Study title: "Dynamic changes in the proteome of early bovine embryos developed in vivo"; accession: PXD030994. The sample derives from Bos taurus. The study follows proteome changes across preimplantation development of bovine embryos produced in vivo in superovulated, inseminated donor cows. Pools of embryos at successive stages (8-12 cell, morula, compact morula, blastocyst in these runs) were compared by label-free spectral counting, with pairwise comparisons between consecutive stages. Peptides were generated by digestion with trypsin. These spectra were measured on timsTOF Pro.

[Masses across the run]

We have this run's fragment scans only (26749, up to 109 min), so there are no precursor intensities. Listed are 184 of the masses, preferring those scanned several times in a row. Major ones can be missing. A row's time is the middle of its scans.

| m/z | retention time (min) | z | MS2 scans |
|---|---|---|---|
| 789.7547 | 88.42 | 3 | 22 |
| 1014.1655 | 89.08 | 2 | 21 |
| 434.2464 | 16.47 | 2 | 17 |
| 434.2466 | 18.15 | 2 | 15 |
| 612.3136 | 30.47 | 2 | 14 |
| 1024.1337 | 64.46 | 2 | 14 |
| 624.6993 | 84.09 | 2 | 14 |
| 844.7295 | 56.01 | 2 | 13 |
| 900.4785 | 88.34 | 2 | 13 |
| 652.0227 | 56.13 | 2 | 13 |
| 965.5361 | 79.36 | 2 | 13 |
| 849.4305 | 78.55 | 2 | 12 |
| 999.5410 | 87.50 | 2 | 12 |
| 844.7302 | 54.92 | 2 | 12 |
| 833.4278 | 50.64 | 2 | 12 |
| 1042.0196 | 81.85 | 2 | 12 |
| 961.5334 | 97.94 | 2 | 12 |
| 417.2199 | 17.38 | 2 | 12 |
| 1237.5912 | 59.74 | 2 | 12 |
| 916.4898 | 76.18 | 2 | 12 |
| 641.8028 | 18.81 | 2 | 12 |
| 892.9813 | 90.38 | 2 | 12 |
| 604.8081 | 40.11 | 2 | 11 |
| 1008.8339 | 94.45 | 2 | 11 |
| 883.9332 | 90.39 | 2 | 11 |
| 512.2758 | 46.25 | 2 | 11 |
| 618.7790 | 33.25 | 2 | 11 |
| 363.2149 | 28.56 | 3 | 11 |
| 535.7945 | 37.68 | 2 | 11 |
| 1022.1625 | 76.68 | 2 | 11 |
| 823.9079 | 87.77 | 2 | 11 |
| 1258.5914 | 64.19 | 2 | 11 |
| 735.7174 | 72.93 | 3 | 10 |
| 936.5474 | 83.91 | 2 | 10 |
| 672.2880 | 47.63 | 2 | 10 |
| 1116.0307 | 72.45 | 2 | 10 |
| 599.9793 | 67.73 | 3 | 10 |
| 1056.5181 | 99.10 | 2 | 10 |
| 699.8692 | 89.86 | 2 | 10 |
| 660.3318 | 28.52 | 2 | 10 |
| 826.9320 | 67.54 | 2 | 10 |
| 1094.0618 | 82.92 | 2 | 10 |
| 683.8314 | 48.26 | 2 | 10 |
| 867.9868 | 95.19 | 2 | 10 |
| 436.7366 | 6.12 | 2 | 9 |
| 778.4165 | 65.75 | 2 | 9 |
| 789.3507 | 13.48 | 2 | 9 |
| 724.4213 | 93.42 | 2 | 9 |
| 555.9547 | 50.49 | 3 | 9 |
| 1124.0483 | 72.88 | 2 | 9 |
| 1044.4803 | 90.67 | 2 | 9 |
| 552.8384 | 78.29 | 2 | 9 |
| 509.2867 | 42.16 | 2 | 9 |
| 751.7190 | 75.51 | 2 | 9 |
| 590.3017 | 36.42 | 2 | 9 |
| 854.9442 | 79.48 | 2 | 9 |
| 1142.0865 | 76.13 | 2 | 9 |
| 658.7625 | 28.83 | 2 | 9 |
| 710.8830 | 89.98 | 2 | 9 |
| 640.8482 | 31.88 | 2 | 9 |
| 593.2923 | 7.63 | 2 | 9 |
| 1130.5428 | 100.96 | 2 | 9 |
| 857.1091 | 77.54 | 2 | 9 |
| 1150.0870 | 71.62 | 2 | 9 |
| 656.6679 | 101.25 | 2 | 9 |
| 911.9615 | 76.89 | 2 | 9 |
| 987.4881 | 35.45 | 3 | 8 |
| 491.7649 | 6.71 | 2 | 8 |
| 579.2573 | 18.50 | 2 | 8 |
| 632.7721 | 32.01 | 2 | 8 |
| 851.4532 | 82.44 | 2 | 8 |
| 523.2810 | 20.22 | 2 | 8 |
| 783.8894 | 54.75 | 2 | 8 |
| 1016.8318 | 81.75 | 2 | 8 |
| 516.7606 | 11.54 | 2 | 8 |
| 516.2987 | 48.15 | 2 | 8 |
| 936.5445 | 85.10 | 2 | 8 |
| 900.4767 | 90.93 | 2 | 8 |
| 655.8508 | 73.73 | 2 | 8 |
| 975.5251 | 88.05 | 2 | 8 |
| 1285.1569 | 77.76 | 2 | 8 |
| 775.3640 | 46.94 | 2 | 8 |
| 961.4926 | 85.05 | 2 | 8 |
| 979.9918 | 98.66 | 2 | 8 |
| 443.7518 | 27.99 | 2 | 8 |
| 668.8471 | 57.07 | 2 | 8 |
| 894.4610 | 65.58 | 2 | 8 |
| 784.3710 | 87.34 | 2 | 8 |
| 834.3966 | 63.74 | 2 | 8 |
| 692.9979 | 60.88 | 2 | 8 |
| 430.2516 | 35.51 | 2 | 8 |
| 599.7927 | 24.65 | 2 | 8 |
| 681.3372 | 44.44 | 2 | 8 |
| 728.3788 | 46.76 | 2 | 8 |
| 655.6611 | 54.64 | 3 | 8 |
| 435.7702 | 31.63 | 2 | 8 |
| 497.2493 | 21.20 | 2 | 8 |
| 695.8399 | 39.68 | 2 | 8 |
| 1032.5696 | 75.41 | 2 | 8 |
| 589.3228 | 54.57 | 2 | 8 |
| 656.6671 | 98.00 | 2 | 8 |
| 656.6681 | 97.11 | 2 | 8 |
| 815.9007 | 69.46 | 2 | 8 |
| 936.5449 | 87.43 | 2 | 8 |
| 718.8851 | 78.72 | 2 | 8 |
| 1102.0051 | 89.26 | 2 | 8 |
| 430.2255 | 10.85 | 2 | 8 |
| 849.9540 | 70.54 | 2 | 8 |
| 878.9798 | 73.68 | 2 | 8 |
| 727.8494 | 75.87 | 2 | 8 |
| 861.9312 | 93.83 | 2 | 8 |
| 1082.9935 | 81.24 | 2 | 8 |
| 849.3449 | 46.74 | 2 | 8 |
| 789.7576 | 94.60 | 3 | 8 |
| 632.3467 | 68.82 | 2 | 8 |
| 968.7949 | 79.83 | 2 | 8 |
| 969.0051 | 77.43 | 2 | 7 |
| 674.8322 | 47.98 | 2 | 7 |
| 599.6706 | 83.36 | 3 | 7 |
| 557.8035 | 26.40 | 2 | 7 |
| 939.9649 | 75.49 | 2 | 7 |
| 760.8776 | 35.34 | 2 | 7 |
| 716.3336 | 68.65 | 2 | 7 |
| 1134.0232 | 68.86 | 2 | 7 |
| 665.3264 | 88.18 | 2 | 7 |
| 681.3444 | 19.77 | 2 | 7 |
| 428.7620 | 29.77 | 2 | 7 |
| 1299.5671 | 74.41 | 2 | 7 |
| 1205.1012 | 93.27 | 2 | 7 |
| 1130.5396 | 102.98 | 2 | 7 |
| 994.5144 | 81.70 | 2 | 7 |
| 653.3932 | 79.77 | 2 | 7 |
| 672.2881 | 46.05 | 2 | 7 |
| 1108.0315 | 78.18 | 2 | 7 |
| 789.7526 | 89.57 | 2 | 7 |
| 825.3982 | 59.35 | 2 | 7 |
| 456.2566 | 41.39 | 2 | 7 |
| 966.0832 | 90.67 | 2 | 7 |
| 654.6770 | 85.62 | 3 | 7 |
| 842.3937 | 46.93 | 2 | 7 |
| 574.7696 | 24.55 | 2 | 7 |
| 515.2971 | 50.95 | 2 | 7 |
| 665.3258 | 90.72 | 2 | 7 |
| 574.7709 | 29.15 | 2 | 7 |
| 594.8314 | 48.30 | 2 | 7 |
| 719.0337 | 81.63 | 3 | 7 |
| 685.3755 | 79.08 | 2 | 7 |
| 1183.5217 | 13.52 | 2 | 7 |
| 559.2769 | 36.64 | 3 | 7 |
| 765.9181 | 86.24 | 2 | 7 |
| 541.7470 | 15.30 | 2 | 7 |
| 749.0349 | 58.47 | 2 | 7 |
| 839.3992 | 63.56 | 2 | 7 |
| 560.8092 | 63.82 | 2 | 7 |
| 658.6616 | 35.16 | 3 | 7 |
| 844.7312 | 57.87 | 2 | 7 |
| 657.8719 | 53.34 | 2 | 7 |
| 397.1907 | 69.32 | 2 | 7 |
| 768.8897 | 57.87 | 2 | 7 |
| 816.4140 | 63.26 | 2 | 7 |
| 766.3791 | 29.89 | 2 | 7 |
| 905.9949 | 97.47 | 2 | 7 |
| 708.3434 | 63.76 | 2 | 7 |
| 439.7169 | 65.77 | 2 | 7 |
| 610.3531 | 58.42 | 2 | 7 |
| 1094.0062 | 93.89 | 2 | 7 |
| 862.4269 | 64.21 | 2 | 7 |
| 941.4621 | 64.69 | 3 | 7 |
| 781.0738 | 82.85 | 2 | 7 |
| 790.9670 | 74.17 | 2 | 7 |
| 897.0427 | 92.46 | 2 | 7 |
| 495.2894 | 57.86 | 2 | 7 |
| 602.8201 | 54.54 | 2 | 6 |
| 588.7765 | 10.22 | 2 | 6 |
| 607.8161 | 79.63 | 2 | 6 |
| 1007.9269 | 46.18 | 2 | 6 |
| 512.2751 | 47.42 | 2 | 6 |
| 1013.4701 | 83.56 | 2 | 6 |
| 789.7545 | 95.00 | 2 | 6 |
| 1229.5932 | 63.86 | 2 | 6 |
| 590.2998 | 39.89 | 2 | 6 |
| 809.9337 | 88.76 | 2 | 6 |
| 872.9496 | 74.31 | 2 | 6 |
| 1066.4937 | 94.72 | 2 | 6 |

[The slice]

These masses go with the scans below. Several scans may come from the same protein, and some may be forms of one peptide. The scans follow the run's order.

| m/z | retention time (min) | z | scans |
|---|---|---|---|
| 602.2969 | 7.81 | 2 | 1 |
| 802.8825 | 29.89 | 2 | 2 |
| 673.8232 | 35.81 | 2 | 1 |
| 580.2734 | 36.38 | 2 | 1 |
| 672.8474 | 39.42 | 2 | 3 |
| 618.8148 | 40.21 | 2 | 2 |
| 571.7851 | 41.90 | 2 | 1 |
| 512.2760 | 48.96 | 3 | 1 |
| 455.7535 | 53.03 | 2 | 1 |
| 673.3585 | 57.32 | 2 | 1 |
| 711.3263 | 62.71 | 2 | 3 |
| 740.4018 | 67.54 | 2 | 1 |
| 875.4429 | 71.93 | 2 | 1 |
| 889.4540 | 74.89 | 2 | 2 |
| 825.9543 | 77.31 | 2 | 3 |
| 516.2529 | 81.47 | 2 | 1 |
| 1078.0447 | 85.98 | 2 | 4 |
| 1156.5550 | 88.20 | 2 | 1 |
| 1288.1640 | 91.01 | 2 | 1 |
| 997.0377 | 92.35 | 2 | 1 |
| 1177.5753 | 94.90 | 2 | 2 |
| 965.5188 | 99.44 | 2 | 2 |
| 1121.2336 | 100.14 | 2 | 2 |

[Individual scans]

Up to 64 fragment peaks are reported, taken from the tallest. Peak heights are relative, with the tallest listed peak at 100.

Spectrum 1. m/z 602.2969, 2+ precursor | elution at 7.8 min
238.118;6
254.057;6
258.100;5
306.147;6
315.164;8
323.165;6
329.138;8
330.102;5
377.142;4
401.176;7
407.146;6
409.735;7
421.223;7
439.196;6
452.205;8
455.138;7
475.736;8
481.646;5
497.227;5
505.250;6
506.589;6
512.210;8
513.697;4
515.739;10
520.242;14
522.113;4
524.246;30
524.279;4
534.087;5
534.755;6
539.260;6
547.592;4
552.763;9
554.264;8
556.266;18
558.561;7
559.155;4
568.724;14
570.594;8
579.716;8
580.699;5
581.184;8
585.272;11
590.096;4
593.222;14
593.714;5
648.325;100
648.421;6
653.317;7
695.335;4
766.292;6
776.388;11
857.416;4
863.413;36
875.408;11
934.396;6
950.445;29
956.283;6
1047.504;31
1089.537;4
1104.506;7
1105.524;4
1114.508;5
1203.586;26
Plausible peptides:
#1 VGPSSQPSTSTR	99%
Protein: E3 ubiquitin-protein ligase UHRF (UHRF2, F1MFX7)
Ions assigned:
- b4-H2O, 323.165
- y9++, 475.736
- internal PSSQP, 497.227
- y10-NH3++, 515.739
- y10++, 524.246
- y11++, 552.763
- b6, 556.266
- y6, 648.325
- b7, 653.317
- y7, 776.388
- y8, 863.413
- y9, 950.445
- y10, 1047.504
- y11, 1104.506
- p, 1203.586

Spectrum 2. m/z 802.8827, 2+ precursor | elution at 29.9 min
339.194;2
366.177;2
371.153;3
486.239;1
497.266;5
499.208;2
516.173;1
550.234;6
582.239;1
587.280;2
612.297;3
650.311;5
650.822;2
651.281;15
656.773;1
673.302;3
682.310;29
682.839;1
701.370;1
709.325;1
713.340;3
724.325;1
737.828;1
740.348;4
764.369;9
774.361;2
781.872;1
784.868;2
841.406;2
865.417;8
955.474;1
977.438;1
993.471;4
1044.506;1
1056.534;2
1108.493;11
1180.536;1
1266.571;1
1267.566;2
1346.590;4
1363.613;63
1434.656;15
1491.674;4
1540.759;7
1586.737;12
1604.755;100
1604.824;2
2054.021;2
Plausible peptides:
#1 IGAPSADQTLTNM(ox)NR	99%
Protein: E3 ubiquitin-protein ligase UHRF (UHRF2, F1MFX7)
Ions assigned:
- b4, 339.194
- internal PSAD, 371.153
- y4-CH4SO, 486.239
- b6, 497.266
- internal PSADQ, 499.208
- y4, 550.234
- b7, 612.297
- y12-CH4SO++, 650.311
- y5, 651.281
- y12-H2O++, 673.302
- y12++, 682.310
- y13-NH3++, 709.325
- y14-NH3++, 737.828
- b8, 740.348
- y6, 764.369
- b9, 841.406
- y7, 865.417
- y8, 993.471
- y9, 1108.493
- y11, 1266.571
- y12-NH3, 1346.590
- y12, 1363.613
- y13, 1434.656
- y14, 1491.674
- p, 1604.755

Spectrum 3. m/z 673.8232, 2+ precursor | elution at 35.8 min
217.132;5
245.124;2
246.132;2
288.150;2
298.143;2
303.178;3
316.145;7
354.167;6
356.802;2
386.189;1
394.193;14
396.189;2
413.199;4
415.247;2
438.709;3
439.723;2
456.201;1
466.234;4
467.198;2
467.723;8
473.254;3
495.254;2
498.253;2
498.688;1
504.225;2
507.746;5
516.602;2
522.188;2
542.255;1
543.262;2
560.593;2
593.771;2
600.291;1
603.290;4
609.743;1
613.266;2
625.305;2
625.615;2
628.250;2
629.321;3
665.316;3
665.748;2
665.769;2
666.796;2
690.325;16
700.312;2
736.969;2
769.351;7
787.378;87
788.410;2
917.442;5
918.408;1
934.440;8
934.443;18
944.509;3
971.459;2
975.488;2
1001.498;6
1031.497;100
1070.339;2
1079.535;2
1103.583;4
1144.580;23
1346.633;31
Plausible peptides:
#1 SDLPFPSHYQR	99%
Protein: Zona pellucida sperm-binding protein 4 (ZP4, Q9BH11)
Ions assigned:
- internal PF-CO, 217.132
- internal PF, 245.124
- a3, 288.150
- y2, 303.178
- b3, 316.145
- y6++, 394.193
- b4, 413.199
- y3, 466.234
- y7++, 467.723
- y8-NH3++, 507.746
- b5-H2O, 542.255
- y4, 603.290
- internal PSHYQ, 613.266
- p-NH3++, 665.316
- y5, 690.325
- y6, 787.378
- y7, 934.443
- y8, 1031.497
- y9, 1144.580
- p, 1346.633

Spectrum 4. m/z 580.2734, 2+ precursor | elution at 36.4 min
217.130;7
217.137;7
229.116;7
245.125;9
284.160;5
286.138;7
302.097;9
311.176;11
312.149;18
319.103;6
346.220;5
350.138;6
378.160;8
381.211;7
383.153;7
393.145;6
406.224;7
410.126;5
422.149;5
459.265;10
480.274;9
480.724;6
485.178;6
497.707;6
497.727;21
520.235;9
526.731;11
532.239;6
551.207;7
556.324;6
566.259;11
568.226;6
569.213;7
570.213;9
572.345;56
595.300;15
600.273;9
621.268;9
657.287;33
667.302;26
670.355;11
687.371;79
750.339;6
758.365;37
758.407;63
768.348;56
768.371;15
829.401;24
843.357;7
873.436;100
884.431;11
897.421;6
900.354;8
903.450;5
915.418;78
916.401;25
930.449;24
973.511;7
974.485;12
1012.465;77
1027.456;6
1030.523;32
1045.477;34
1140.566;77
Plausible peptides:
#1 FPFTTC(cam)GTTK	99%
Protein: Zona pellucida sperm-binding protein 4 (ZP4, Q9BH11)
Ions assigned:
- a2, 217.137
- b2, 245.125
- internal TC(cam)G, 319.103
- y4, 406.224
- y9-H2O++, 497.727
- y5, 566.259
- y6, 667.302
- y7-H2O, 750.339
- y7, 768.348
- y8-H2O, 897.421
- y8, 915.418
- y9, 1012.465
Looks chimeric with: QGVDADINGLR, 2+, precursor 579.29. Ions: y4 459.265, y5 572.345, y6 687.371, y7 758.407, y8 873.436

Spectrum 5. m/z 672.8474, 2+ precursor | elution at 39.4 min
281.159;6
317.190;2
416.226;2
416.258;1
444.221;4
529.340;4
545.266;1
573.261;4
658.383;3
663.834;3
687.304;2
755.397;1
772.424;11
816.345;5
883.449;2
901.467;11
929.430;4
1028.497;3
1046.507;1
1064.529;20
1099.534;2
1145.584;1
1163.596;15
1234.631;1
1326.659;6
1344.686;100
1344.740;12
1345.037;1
Plausible peptides: unknown

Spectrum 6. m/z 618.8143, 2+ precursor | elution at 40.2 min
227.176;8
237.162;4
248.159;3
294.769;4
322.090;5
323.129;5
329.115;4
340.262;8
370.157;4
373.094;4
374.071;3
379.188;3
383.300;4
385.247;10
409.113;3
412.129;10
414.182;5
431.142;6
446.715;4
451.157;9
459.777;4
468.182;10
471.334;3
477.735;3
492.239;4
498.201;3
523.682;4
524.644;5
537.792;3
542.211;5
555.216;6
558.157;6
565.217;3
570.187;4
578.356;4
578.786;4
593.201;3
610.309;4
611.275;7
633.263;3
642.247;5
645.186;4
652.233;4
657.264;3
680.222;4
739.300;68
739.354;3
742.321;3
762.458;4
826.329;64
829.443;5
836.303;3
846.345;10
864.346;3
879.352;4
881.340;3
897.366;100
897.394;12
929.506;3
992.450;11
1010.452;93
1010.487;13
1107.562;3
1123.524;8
Plausible peptides:
#1 ILLAGC(cam)PSYDK	90%
Protein: Bifunctional UDP-N-acetylglucosamine 2-epimerase/N-acetylmannosamine kinase (GNE, A0AAA9TV55)
Ions assigned:
- b2, 227.176
- b3, 340.262
- p-NH3++, 610.309
- y7, 826.329
- y8-H2O, 879.352
- y8, 897.366
- y9-H2O, 992.450
- y9, 1010.452
- y10, 1123.524

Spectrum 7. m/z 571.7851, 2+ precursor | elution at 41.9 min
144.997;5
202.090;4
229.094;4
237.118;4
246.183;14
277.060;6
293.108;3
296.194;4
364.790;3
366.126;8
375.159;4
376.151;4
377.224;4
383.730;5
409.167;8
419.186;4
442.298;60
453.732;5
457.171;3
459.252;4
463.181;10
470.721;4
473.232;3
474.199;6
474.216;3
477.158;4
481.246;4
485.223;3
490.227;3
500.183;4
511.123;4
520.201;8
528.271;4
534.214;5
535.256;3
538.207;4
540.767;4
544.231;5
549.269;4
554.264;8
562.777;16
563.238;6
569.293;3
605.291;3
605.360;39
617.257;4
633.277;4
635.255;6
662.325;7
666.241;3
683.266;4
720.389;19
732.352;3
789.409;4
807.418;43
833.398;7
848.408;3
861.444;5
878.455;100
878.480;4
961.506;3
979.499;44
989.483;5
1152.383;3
Plausible peptides:
#1 YTASDYPVVK	99%
Protein: Zona pellucida sperm-binding protein 4 (ZP4, Q9BH11)
Ions assigned:
- a2, 237.118
- y2, 246.183
- internal PVV, 296.194
- internal SDY, 366.126
- y4, 442.298
- internal SDYP, 463.181
- y9-H2O++, 481.246
- b5-H2O, 520.201
- b5, 538.207
- p-H2O++, 562.777
- y5, 605.360
- b6-H2O, 683.266
- y6, 720.389
- y7-H2O, 789.409
- y7, 807.418
- y8, 878.455
- y9-H2O, 961.506
- y9, 979.499

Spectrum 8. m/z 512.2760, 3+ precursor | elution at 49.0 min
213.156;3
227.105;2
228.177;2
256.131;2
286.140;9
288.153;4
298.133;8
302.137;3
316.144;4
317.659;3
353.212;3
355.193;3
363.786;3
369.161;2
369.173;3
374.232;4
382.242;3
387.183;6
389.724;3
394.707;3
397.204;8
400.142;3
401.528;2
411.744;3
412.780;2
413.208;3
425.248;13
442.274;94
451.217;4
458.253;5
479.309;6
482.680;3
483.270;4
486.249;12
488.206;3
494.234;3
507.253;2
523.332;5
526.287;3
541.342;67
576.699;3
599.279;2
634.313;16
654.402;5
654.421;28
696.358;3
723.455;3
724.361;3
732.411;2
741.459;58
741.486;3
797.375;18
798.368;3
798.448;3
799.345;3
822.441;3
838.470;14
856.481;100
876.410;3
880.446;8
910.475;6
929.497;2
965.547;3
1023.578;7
Plausible peptides: no peptide assigned

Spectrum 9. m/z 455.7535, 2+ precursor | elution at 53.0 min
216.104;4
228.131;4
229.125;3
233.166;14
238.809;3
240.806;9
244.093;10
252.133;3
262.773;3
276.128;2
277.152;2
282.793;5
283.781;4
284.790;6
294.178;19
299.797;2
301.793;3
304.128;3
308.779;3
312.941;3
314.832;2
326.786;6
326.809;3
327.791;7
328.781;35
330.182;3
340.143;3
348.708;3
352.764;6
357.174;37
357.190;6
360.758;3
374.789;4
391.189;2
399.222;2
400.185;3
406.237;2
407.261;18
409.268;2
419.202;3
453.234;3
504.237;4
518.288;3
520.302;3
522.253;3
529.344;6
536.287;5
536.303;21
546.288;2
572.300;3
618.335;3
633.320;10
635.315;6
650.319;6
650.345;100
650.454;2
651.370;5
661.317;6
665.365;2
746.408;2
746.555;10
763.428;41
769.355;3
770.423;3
Plausible peptides:
#1 FINEIFK	99%
Protein: E3 ubiquitin-protein ligase UHRF (UHRF2, F1MFX7)
Ions assigned:
- internal IN, 228.131
- internal NE, 244.093
- y2-NH3, 277.152
- y2, 294.178
- internal INE, 357.174
- b3-H2O, 357.190
- y3, 407.261
- b4, 504.237
- y4-H2O, 518.288
- y4, 536.303
- y5-NH3, 633.320
- y5, 650.345
- y6, 763.428

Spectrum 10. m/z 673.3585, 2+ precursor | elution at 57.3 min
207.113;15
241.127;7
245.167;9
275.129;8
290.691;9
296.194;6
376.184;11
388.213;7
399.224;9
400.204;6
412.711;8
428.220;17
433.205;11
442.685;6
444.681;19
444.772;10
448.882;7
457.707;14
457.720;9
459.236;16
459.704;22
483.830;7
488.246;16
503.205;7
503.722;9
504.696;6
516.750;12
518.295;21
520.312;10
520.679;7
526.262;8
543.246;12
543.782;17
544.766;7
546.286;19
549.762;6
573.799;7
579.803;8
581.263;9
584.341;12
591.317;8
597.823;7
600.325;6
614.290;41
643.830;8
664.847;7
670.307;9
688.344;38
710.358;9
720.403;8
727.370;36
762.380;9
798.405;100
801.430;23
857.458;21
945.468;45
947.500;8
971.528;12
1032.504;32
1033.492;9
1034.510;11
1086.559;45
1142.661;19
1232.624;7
Plausible peptides:
#1 LSLSFALADGSHK	99%
Protein: 2',5'-phosphodiesterase 12 (PDE12, Q08DF7)
Ions assigned:
- b3-H2O, 296.194
- y4, 428.220
- y10++, 516.750
- y5, 543.246
- y6, 614.290
- p-NH3++, 664.847
- y7-NH3, 710.358
- y7, 727.370
- y8, 798.405
- y9, 945.468
- y10, 1032.504
- y12, 1232.624

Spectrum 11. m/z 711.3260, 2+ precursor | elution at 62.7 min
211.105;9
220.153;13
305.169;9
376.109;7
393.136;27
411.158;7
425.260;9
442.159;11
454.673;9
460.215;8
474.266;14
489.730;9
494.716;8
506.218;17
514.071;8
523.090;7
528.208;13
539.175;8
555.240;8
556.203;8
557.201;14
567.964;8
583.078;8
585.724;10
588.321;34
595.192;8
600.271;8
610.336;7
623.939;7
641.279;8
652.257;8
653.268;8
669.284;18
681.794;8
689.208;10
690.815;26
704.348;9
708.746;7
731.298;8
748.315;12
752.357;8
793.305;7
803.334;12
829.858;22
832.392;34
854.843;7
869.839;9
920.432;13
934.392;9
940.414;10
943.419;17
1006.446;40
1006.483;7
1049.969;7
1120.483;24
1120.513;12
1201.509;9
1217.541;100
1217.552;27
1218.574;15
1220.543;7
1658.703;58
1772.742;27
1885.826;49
Plausible peptides: no confident match

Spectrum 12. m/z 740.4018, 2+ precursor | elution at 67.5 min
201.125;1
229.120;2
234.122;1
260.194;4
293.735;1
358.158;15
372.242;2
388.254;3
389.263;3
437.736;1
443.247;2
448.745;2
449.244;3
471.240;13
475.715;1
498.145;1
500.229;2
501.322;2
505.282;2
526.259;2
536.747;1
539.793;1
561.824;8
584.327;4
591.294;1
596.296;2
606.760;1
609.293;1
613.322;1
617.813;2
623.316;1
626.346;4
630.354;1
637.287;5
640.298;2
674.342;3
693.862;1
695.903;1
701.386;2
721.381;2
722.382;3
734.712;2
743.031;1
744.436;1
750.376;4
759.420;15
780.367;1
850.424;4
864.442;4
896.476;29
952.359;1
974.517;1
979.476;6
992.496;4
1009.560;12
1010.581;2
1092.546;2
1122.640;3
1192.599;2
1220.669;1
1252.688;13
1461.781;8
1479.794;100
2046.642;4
Plausible peptides:
#1 DIEIIHEELQLK	99%
Protein: Obg-like ATPase 1 (OLA1, Q2HJ33)
Ions assigned:
- a2, 201.125
- b2, 229.120
- y2, 260.194
- b3, 358.158
- y3, 388.254
- a4, 443.247
- y7++, 448.745
- y7++ 13C, 449.244
- b4, 471.240
- internal EELQ, 500.229
- y8++, 505.282
- y9++, 561.824
- b5, 584.327
- y10++, 626.346
- b6, 721.381
- y6, 759.420
- b7, 850.424
- y7, 896.476
- b8, 979.476
- y8, 1009.560
- b9, 1092.546
- y9, 1122.640
- p, 1479.794

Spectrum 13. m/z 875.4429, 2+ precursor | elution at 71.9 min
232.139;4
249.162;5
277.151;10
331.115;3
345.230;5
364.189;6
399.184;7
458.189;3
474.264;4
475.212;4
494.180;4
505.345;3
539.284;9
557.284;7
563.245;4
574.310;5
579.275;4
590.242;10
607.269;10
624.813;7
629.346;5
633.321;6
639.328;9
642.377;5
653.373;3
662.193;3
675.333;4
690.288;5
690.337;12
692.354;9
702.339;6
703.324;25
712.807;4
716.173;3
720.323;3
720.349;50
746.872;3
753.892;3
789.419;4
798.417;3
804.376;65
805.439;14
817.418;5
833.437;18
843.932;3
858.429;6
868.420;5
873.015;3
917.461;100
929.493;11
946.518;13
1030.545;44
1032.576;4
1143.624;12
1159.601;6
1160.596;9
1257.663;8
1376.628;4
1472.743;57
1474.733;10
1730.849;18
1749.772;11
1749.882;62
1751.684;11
Plausible peptides:
#1 YISENLIINTDELGR	99%
Protein: T-complex protein 1 subunit alpha (TCP1, Q32L40)
Ions assigned:
- y2, 232.139
- a2, 249.162
- b2, 277.151
- b3, 364.189
- y4, 474.264
- b4-H2O, 475.212
- a5, 579.275
- b5-NH3, 590.242
- b5, 607.269
- y11++, 629.346
- y6, 690.337
- a6, 692.354
- b6-H2O, 702.339
- b6-NH3, 703.324
- b6, 720.349
- y7, 804.376
- a7, 805.439
- b7, 833.437
- y8, 917.461
- b8-NH3, 929.493
- b8, 946.518
- y9, 1030.545
- y10, 1143.624
- y11, 1257.663
- p, 1749.882

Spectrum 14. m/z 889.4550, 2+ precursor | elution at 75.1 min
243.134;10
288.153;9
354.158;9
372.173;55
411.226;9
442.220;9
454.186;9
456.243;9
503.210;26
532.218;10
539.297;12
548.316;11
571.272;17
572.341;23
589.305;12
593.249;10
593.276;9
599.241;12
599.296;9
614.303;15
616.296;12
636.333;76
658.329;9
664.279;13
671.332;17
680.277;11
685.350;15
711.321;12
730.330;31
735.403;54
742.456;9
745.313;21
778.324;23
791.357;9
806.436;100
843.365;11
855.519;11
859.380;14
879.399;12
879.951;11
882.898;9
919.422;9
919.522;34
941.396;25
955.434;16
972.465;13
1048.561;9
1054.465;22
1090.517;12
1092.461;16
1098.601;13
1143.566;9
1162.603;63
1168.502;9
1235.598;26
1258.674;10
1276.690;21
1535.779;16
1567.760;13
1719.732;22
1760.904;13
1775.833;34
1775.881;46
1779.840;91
Plausible peptides:
#1 LEEMINELAVAM(ox)TAVK	99%
Protein: RNP24 (TMED2, C3V9V7)
Ions assigned:
- b2, 243.134
- b3-H2O, 354.158
- b3, 372.173
- b4, 503.210
- b5, 616.296
- y6, 636.333
- b6, 730.330
- y7, 735.403
- y8, 806.436
- y9-CH4SO, 855.519
- b7, 859.380
- y9, 919.522
- b8-NH3, 955.434
- b8, 972.465
- y10, 1048.561
- y11-CH4SO, 1098.601
- y11, 1162.603
- y12-NH3, 1258.674
- y14, 1535.779

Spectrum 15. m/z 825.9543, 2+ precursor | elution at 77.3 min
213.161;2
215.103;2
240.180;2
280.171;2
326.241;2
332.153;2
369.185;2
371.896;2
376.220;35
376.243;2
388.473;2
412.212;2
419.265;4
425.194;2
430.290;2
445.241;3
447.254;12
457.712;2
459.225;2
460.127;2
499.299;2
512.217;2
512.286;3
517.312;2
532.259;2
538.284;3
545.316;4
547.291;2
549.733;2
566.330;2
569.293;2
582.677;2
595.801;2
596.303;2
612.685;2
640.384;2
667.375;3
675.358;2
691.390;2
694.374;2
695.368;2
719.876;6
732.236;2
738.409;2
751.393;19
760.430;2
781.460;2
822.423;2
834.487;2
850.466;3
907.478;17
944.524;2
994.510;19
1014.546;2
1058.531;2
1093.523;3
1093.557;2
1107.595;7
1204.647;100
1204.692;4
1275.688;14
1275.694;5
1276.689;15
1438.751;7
Plausible peptides:
#1 LVYAPLSGVGGVLYDK	99%
Protein: BMS1 ribosome biogenesis factor (BMS1, E1BPP2)
Ions assigned:
- b2, 213.161
- b3, 376.220
- a4, 419.265
- y3, 425.194
- y9-H2O++, 445.241
- b4, 447.254
- y4, 538.284
- y6, 694.374
- y14++, 719.876
- y7, 751.393
- y8, 850.466
- y9, 907.478
- y10, 994.510
- b11, 1014.546
- y11, 1107.595
- y12, 1204.647
- y13, 1275.694
- y14, 1438.751

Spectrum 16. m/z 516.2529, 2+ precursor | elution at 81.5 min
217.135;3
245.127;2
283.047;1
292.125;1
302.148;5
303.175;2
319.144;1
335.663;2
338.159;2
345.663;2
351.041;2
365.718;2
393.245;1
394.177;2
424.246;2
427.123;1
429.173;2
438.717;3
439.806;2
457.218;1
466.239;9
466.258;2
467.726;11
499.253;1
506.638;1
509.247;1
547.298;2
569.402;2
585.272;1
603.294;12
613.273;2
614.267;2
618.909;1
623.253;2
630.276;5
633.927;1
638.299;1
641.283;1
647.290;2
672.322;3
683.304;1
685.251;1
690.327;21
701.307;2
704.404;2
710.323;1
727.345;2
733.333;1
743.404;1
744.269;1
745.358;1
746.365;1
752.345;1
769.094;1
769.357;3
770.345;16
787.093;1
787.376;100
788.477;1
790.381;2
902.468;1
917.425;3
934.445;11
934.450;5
Relative to scan 3, this peptide measures about 315.14 Da lighter. Recurring here: scan 3's y2, y3, y4, y5, y6, y7 and y7++.
Plausible peptides:
#1 PFPSHYQR	99%
Protein: Zona pellucida sperm-binding protein 4 (ZP4, Q9BH11)
Ions assigned:
- a2, 217.135
- b2, 245.127
- internal YQ, 292.125
- y4++, 302.148
- y2, 303.175
- y5++, 345.663
- y3, 466.239
- y7++, 467.726
- y4, 603.294
- internal PSHYQ, 613.273
- y5-H2O, 672.322
- y5, 690.327
- y6-H2O, 769.357
- y6-NH3, 770.345
- y6, 787.376
- y7-NH3, 917.425
- y7, 934.450

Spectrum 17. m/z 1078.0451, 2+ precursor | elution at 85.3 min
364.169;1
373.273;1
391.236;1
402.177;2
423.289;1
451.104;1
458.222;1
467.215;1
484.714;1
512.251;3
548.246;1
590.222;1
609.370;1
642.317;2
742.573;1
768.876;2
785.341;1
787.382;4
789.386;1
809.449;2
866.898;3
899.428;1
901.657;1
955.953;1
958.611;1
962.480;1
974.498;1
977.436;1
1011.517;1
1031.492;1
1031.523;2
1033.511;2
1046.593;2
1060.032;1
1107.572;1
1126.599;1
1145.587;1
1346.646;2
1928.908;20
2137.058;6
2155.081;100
Plausible peptides:
#1 LIPVWEASDLPFPSHYQR	90%
Protein: Zona pellucida sperm-binding protein 4 (ZP4, Q9BH11)
Ions assigned:
- b4, 423.289
- b5, 609.370
- y6, 787.382
- b7, 809.449
- y14++, 866.898
- y16-H2O++, 955.953
- b9, 1011.517
- y8, 1031.492
- y9-H2O, 1126.599
- y11, 1346.646
- y16, 1928.908
- p, 2155.081

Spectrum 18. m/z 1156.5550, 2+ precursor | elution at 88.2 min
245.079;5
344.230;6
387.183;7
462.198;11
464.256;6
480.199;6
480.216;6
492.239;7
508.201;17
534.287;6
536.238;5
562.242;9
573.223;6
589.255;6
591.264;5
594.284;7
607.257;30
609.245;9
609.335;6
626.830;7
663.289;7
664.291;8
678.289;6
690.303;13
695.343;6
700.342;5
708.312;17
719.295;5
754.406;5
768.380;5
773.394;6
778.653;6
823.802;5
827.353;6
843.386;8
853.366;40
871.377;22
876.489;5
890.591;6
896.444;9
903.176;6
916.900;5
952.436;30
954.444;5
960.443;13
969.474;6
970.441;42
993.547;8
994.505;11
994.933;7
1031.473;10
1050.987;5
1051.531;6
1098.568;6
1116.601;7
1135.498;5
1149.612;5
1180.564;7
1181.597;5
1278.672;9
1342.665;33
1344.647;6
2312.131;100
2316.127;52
Plausible peptides:
#1 DGTYAVTYVPLTAGMYTLTM(ox)K	45%
#2 DGTYAVTYVPLTAGM(ox)YTLTMK	40%
Protein: Filamin B (FLNB, E1BKX7)
Ions assigned (best match):
- b5, 508.201
- b6-H2O, 589.255
- b7-H2O, 690.303
- b7, 708.312
- a8, 843.386
- b8-H2O, 853.366
- b8, 871.377
- y8-CH4SO, 896.444
- b9-H2O, 952.436
- y8, 960.443
- b9, 970.441
- y9, 1031.473
- b11, 1180.564
- y12-CH4SO, 1278.672
- y12, 1342.665

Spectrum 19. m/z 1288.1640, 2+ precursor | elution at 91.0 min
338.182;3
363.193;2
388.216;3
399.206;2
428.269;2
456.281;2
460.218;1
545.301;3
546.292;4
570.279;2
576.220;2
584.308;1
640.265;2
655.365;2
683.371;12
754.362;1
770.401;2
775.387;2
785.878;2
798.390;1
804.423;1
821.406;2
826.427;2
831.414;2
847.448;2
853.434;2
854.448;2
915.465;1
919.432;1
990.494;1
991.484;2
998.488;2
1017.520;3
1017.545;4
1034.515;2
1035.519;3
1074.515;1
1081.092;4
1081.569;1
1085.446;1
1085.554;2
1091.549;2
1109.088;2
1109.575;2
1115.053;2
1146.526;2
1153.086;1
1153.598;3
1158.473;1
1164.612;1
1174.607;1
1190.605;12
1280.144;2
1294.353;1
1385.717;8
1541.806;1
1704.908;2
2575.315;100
Plausible peptides:
#1 VTASGPGLSTYGVPASLPVEFAIDAR	90%
Protein: Filamin B (FLNB, E1BKX7)
Ions assigned:
- y5, 545.301
- b7, 570.279
- b8, 683.371
- b9, 770.401
- y7, 821.406
- b10-H2O, 853.434
- y9, 1017.545
- b11, 1034.515
- b12, 1091.549
- y22++, 1109.088
- b13, 1190.605
- y13, 1385.717
- y15, 1541.806
- y16, 1704.908

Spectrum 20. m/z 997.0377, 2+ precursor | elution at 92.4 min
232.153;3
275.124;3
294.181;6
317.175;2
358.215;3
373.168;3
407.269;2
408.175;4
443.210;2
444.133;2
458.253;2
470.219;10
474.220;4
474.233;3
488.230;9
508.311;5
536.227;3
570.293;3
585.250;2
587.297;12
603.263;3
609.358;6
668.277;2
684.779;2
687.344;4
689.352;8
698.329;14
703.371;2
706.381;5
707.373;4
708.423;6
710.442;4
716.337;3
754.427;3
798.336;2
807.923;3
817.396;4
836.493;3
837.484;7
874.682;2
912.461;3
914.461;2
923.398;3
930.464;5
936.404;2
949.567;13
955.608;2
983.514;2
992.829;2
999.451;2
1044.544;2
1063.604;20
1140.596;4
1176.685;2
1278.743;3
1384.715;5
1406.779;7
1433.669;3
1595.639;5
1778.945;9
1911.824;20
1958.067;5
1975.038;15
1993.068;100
Plausible peptides:
#1 TIGSEVETLNLQVTTLFK	99%
Protein: Optineurin (OPTN, Q3ZC32)
Ions assigned:
- y2, 294.181
- internal GSEV, 373.168
- y3, 407.269
- b5-H2O, 470.219
- b5, 488.230
- y4, 508.311
- b6, 587.297
- y5, 609.358
- b7-H2O, 698.329
- y6, 708.423
- b7, 716.337
- b8, 817.396
- y7, 836.493
- b9-H2O, 912.461
- b9, 930.464
- y8, 949.567
- y9, 1063.604
- b11-NH3, 1140.596
- y10, 1176.685
- b13, 1384.715
- y12, 1406.779
- y16, 1778.945
- p, 1993.068

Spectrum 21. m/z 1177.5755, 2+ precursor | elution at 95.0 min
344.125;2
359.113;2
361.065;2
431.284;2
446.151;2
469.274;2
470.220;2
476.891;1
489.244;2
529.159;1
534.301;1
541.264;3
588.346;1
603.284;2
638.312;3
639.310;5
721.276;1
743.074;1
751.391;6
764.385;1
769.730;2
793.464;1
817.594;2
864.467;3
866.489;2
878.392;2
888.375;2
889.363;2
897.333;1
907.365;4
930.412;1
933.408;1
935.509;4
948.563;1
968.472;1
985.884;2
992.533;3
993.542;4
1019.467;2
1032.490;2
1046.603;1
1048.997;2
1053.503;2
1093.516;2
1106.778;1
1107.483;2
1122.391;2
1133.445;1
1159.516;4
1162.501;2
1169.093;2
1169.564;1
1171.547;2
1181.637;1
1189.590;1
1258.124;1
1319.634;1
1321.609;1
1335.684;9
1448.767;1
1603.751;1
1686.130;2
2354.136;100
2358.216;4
Plausible peptides:
#1 LTADDENFLSANAGAILSQFEK	90%
Protein: Protein LZIC (LZIC, Q3SZ96)
Ions assigned:
- y5, 638.312
- y6, 751.391
- y7, 864.467
- b8-H2O, 888.375
- b8-NH3, 889.363
- y8, 935.509
- y18-H2O++, 968.472
- y9, 992.533
- b9, 1019.467
- b11-H2O, 1159.516
- y13, 1335.684
- y14, 1448.767
- b16, 1603.751
- p, 2354.136

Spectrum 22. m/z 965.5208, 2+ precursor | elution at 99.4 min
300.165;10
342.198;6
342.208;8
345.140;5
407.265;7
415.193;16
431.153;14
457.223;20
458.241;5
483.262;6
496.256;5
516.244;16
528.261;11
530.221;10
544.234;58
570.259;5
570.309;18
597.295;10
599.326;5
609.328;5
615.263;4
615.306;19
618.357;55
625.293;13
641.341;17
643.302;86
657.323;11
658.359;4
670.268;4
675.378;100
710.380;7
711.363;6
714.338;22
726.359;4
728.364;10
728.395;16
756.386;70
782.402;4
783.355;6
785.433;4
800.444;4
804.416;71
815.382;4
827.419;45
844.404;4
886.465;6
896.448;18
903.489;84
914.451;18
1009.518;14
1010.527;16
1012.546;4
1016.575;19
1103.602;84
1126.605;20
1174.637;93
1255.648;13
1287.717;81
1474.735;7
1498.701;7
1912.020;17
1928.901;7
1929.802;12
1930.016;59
Plausible peptides:
#1 LWDEVLASLVEGPNFLK	90%
Protein: E3 ubiquitin-protein ligase UHRF (UHRF2, F1MFX7)
Ions assigned:
- b2, 300.165
- internal EVL, 342.198
- y3, 407.265
- b3, 415.193
- internal WDE, 431.153
- internal DEVL, 457.223
- a4, 516.244
- internal WDEV, 530.221
- b4, 544.234
- a5, 615.306
- y5, 618.357
- b5-H2O, 625.293
- b5, 643.302
- y6-NH3, 658.359
- y6, 675.378
- a6, 728.395
- b6, 756.386
- y7, 804.416
- b7, 827.419
- y8-NH3, 886.465
- b8-H2O, 896.448
- y8, 903.489
- b8, 914.451
- b9-H2O, 1009.518
- b9-H2O 13C, 1010.527
- y9, 1016.575
- y10, 1103.602
- b10, 1126.605
- y11, 1174.637
- b11, 1255.648
- y12, 1287.717
- p, 1930.016

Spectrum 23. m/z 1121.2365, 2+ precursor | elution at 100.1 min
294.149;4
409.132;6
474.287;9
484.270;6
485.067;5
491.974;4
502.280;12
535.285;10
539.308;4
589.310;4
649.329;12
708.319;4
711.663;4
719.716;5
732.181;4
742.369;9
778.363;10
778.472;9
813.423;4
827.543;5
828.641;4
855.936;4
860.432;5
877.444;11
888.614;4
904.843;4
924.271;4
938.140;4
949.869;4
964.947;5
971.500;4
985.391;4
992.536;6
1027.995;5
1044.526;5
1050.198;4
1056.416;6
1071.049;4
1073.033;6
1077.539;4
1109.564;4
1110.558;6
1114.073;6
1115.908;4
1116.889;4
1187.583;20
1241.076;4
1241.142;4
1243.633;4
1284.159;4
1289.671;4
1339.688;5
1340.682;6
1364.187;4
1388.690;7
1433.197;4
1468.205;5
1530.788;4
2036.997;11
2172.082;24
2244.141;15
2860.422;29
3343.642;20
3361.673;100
Plausible peptides: no peptide assigned

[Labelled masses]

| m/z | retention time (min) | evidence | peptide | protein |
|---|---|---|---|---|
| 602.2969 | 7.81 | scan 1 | VGPSSQPSTSTR | UHRF2 |
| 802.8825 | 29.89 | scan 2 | IGAPSADQTLTNM(ox)NR | UHRF2 |
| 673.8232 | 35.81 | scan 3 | SDLPFPSHYQR | ZP4 |
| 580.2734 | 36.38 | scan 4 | FPFTTC(cam)GTTK | ZP4 |
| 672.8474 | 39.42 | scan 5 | not assigned | - |
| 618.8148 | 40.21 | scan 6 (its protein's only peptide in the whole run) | ILLAGC(cam)PSYDK | GNE (rests on one peptide) |
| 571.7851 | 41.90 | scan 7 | YTASDYPVVK | ZP4 |
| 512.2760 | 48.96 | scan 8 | not assigned | - |
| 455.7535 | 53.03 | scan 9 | FINEIFK | UHRF2 |
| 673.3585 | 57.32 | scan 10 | LSLSFALADGSHK | PDE12 |
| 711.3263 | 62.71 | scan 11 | not assigned | - |
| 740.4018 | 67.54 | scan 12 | DIEIIHEELQLK | OLA1 |
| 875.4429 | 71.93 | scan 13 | YISENLIINTDELGR | TCP1 |
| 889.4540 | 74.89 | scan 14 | LEEMINELAVAM(ox)TAVK | TMED2 |
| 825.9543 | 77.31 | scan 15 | LVYAPLSGVGGVLYDK | BMS1 |
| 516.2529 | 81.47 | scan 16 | PFPSHYQR | ZP4 |
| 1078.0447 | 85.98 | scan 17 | LIPVWEASDLPFPSHYQR | ZP4 |
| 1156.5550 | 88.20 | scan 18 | DGTYAVTYVPLTAGMYTLTM(ox)K (site uncertain) | FLNB |
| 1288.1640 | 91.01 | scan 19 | VTASGPGLSTYGVPASLPVEFAIDAR | FLNB |
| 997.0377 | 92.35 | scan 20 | TIGSEVETLNLQVTTLFK | OPTN |
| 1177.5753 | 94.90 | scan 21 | LTADDENFLSANAGAILSQFEK | LZIC |
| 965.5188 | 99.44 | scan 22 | LWDEVLASLVEGPNFLK | UHRF2 |
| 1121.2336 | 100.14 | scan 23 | not assigned | - |

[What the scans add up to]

- Scans 1, 2, 9 and 22: 4 peptides of E3 ubiquitin-protein ligase UHRF (UHRF2, F1MFX7). These scans cover residues 106-117, 302-308, 522-536 and 709-725 of its 802 residues.
- Scans 3, 4, 7, 16 and 17: 5 peptides of Zona pellucida sperm-binding protein 4 (ZP4, Q9BH11). These scans cover residues 237-246, 331-340 and 399-416 of its 534 residues.
- Scans 18 and 19: 2 peptides of Filamin B (FLNB, E1BKX7). These scans cover residues 1187-1207 and 1551-1576 of its 2633 residues.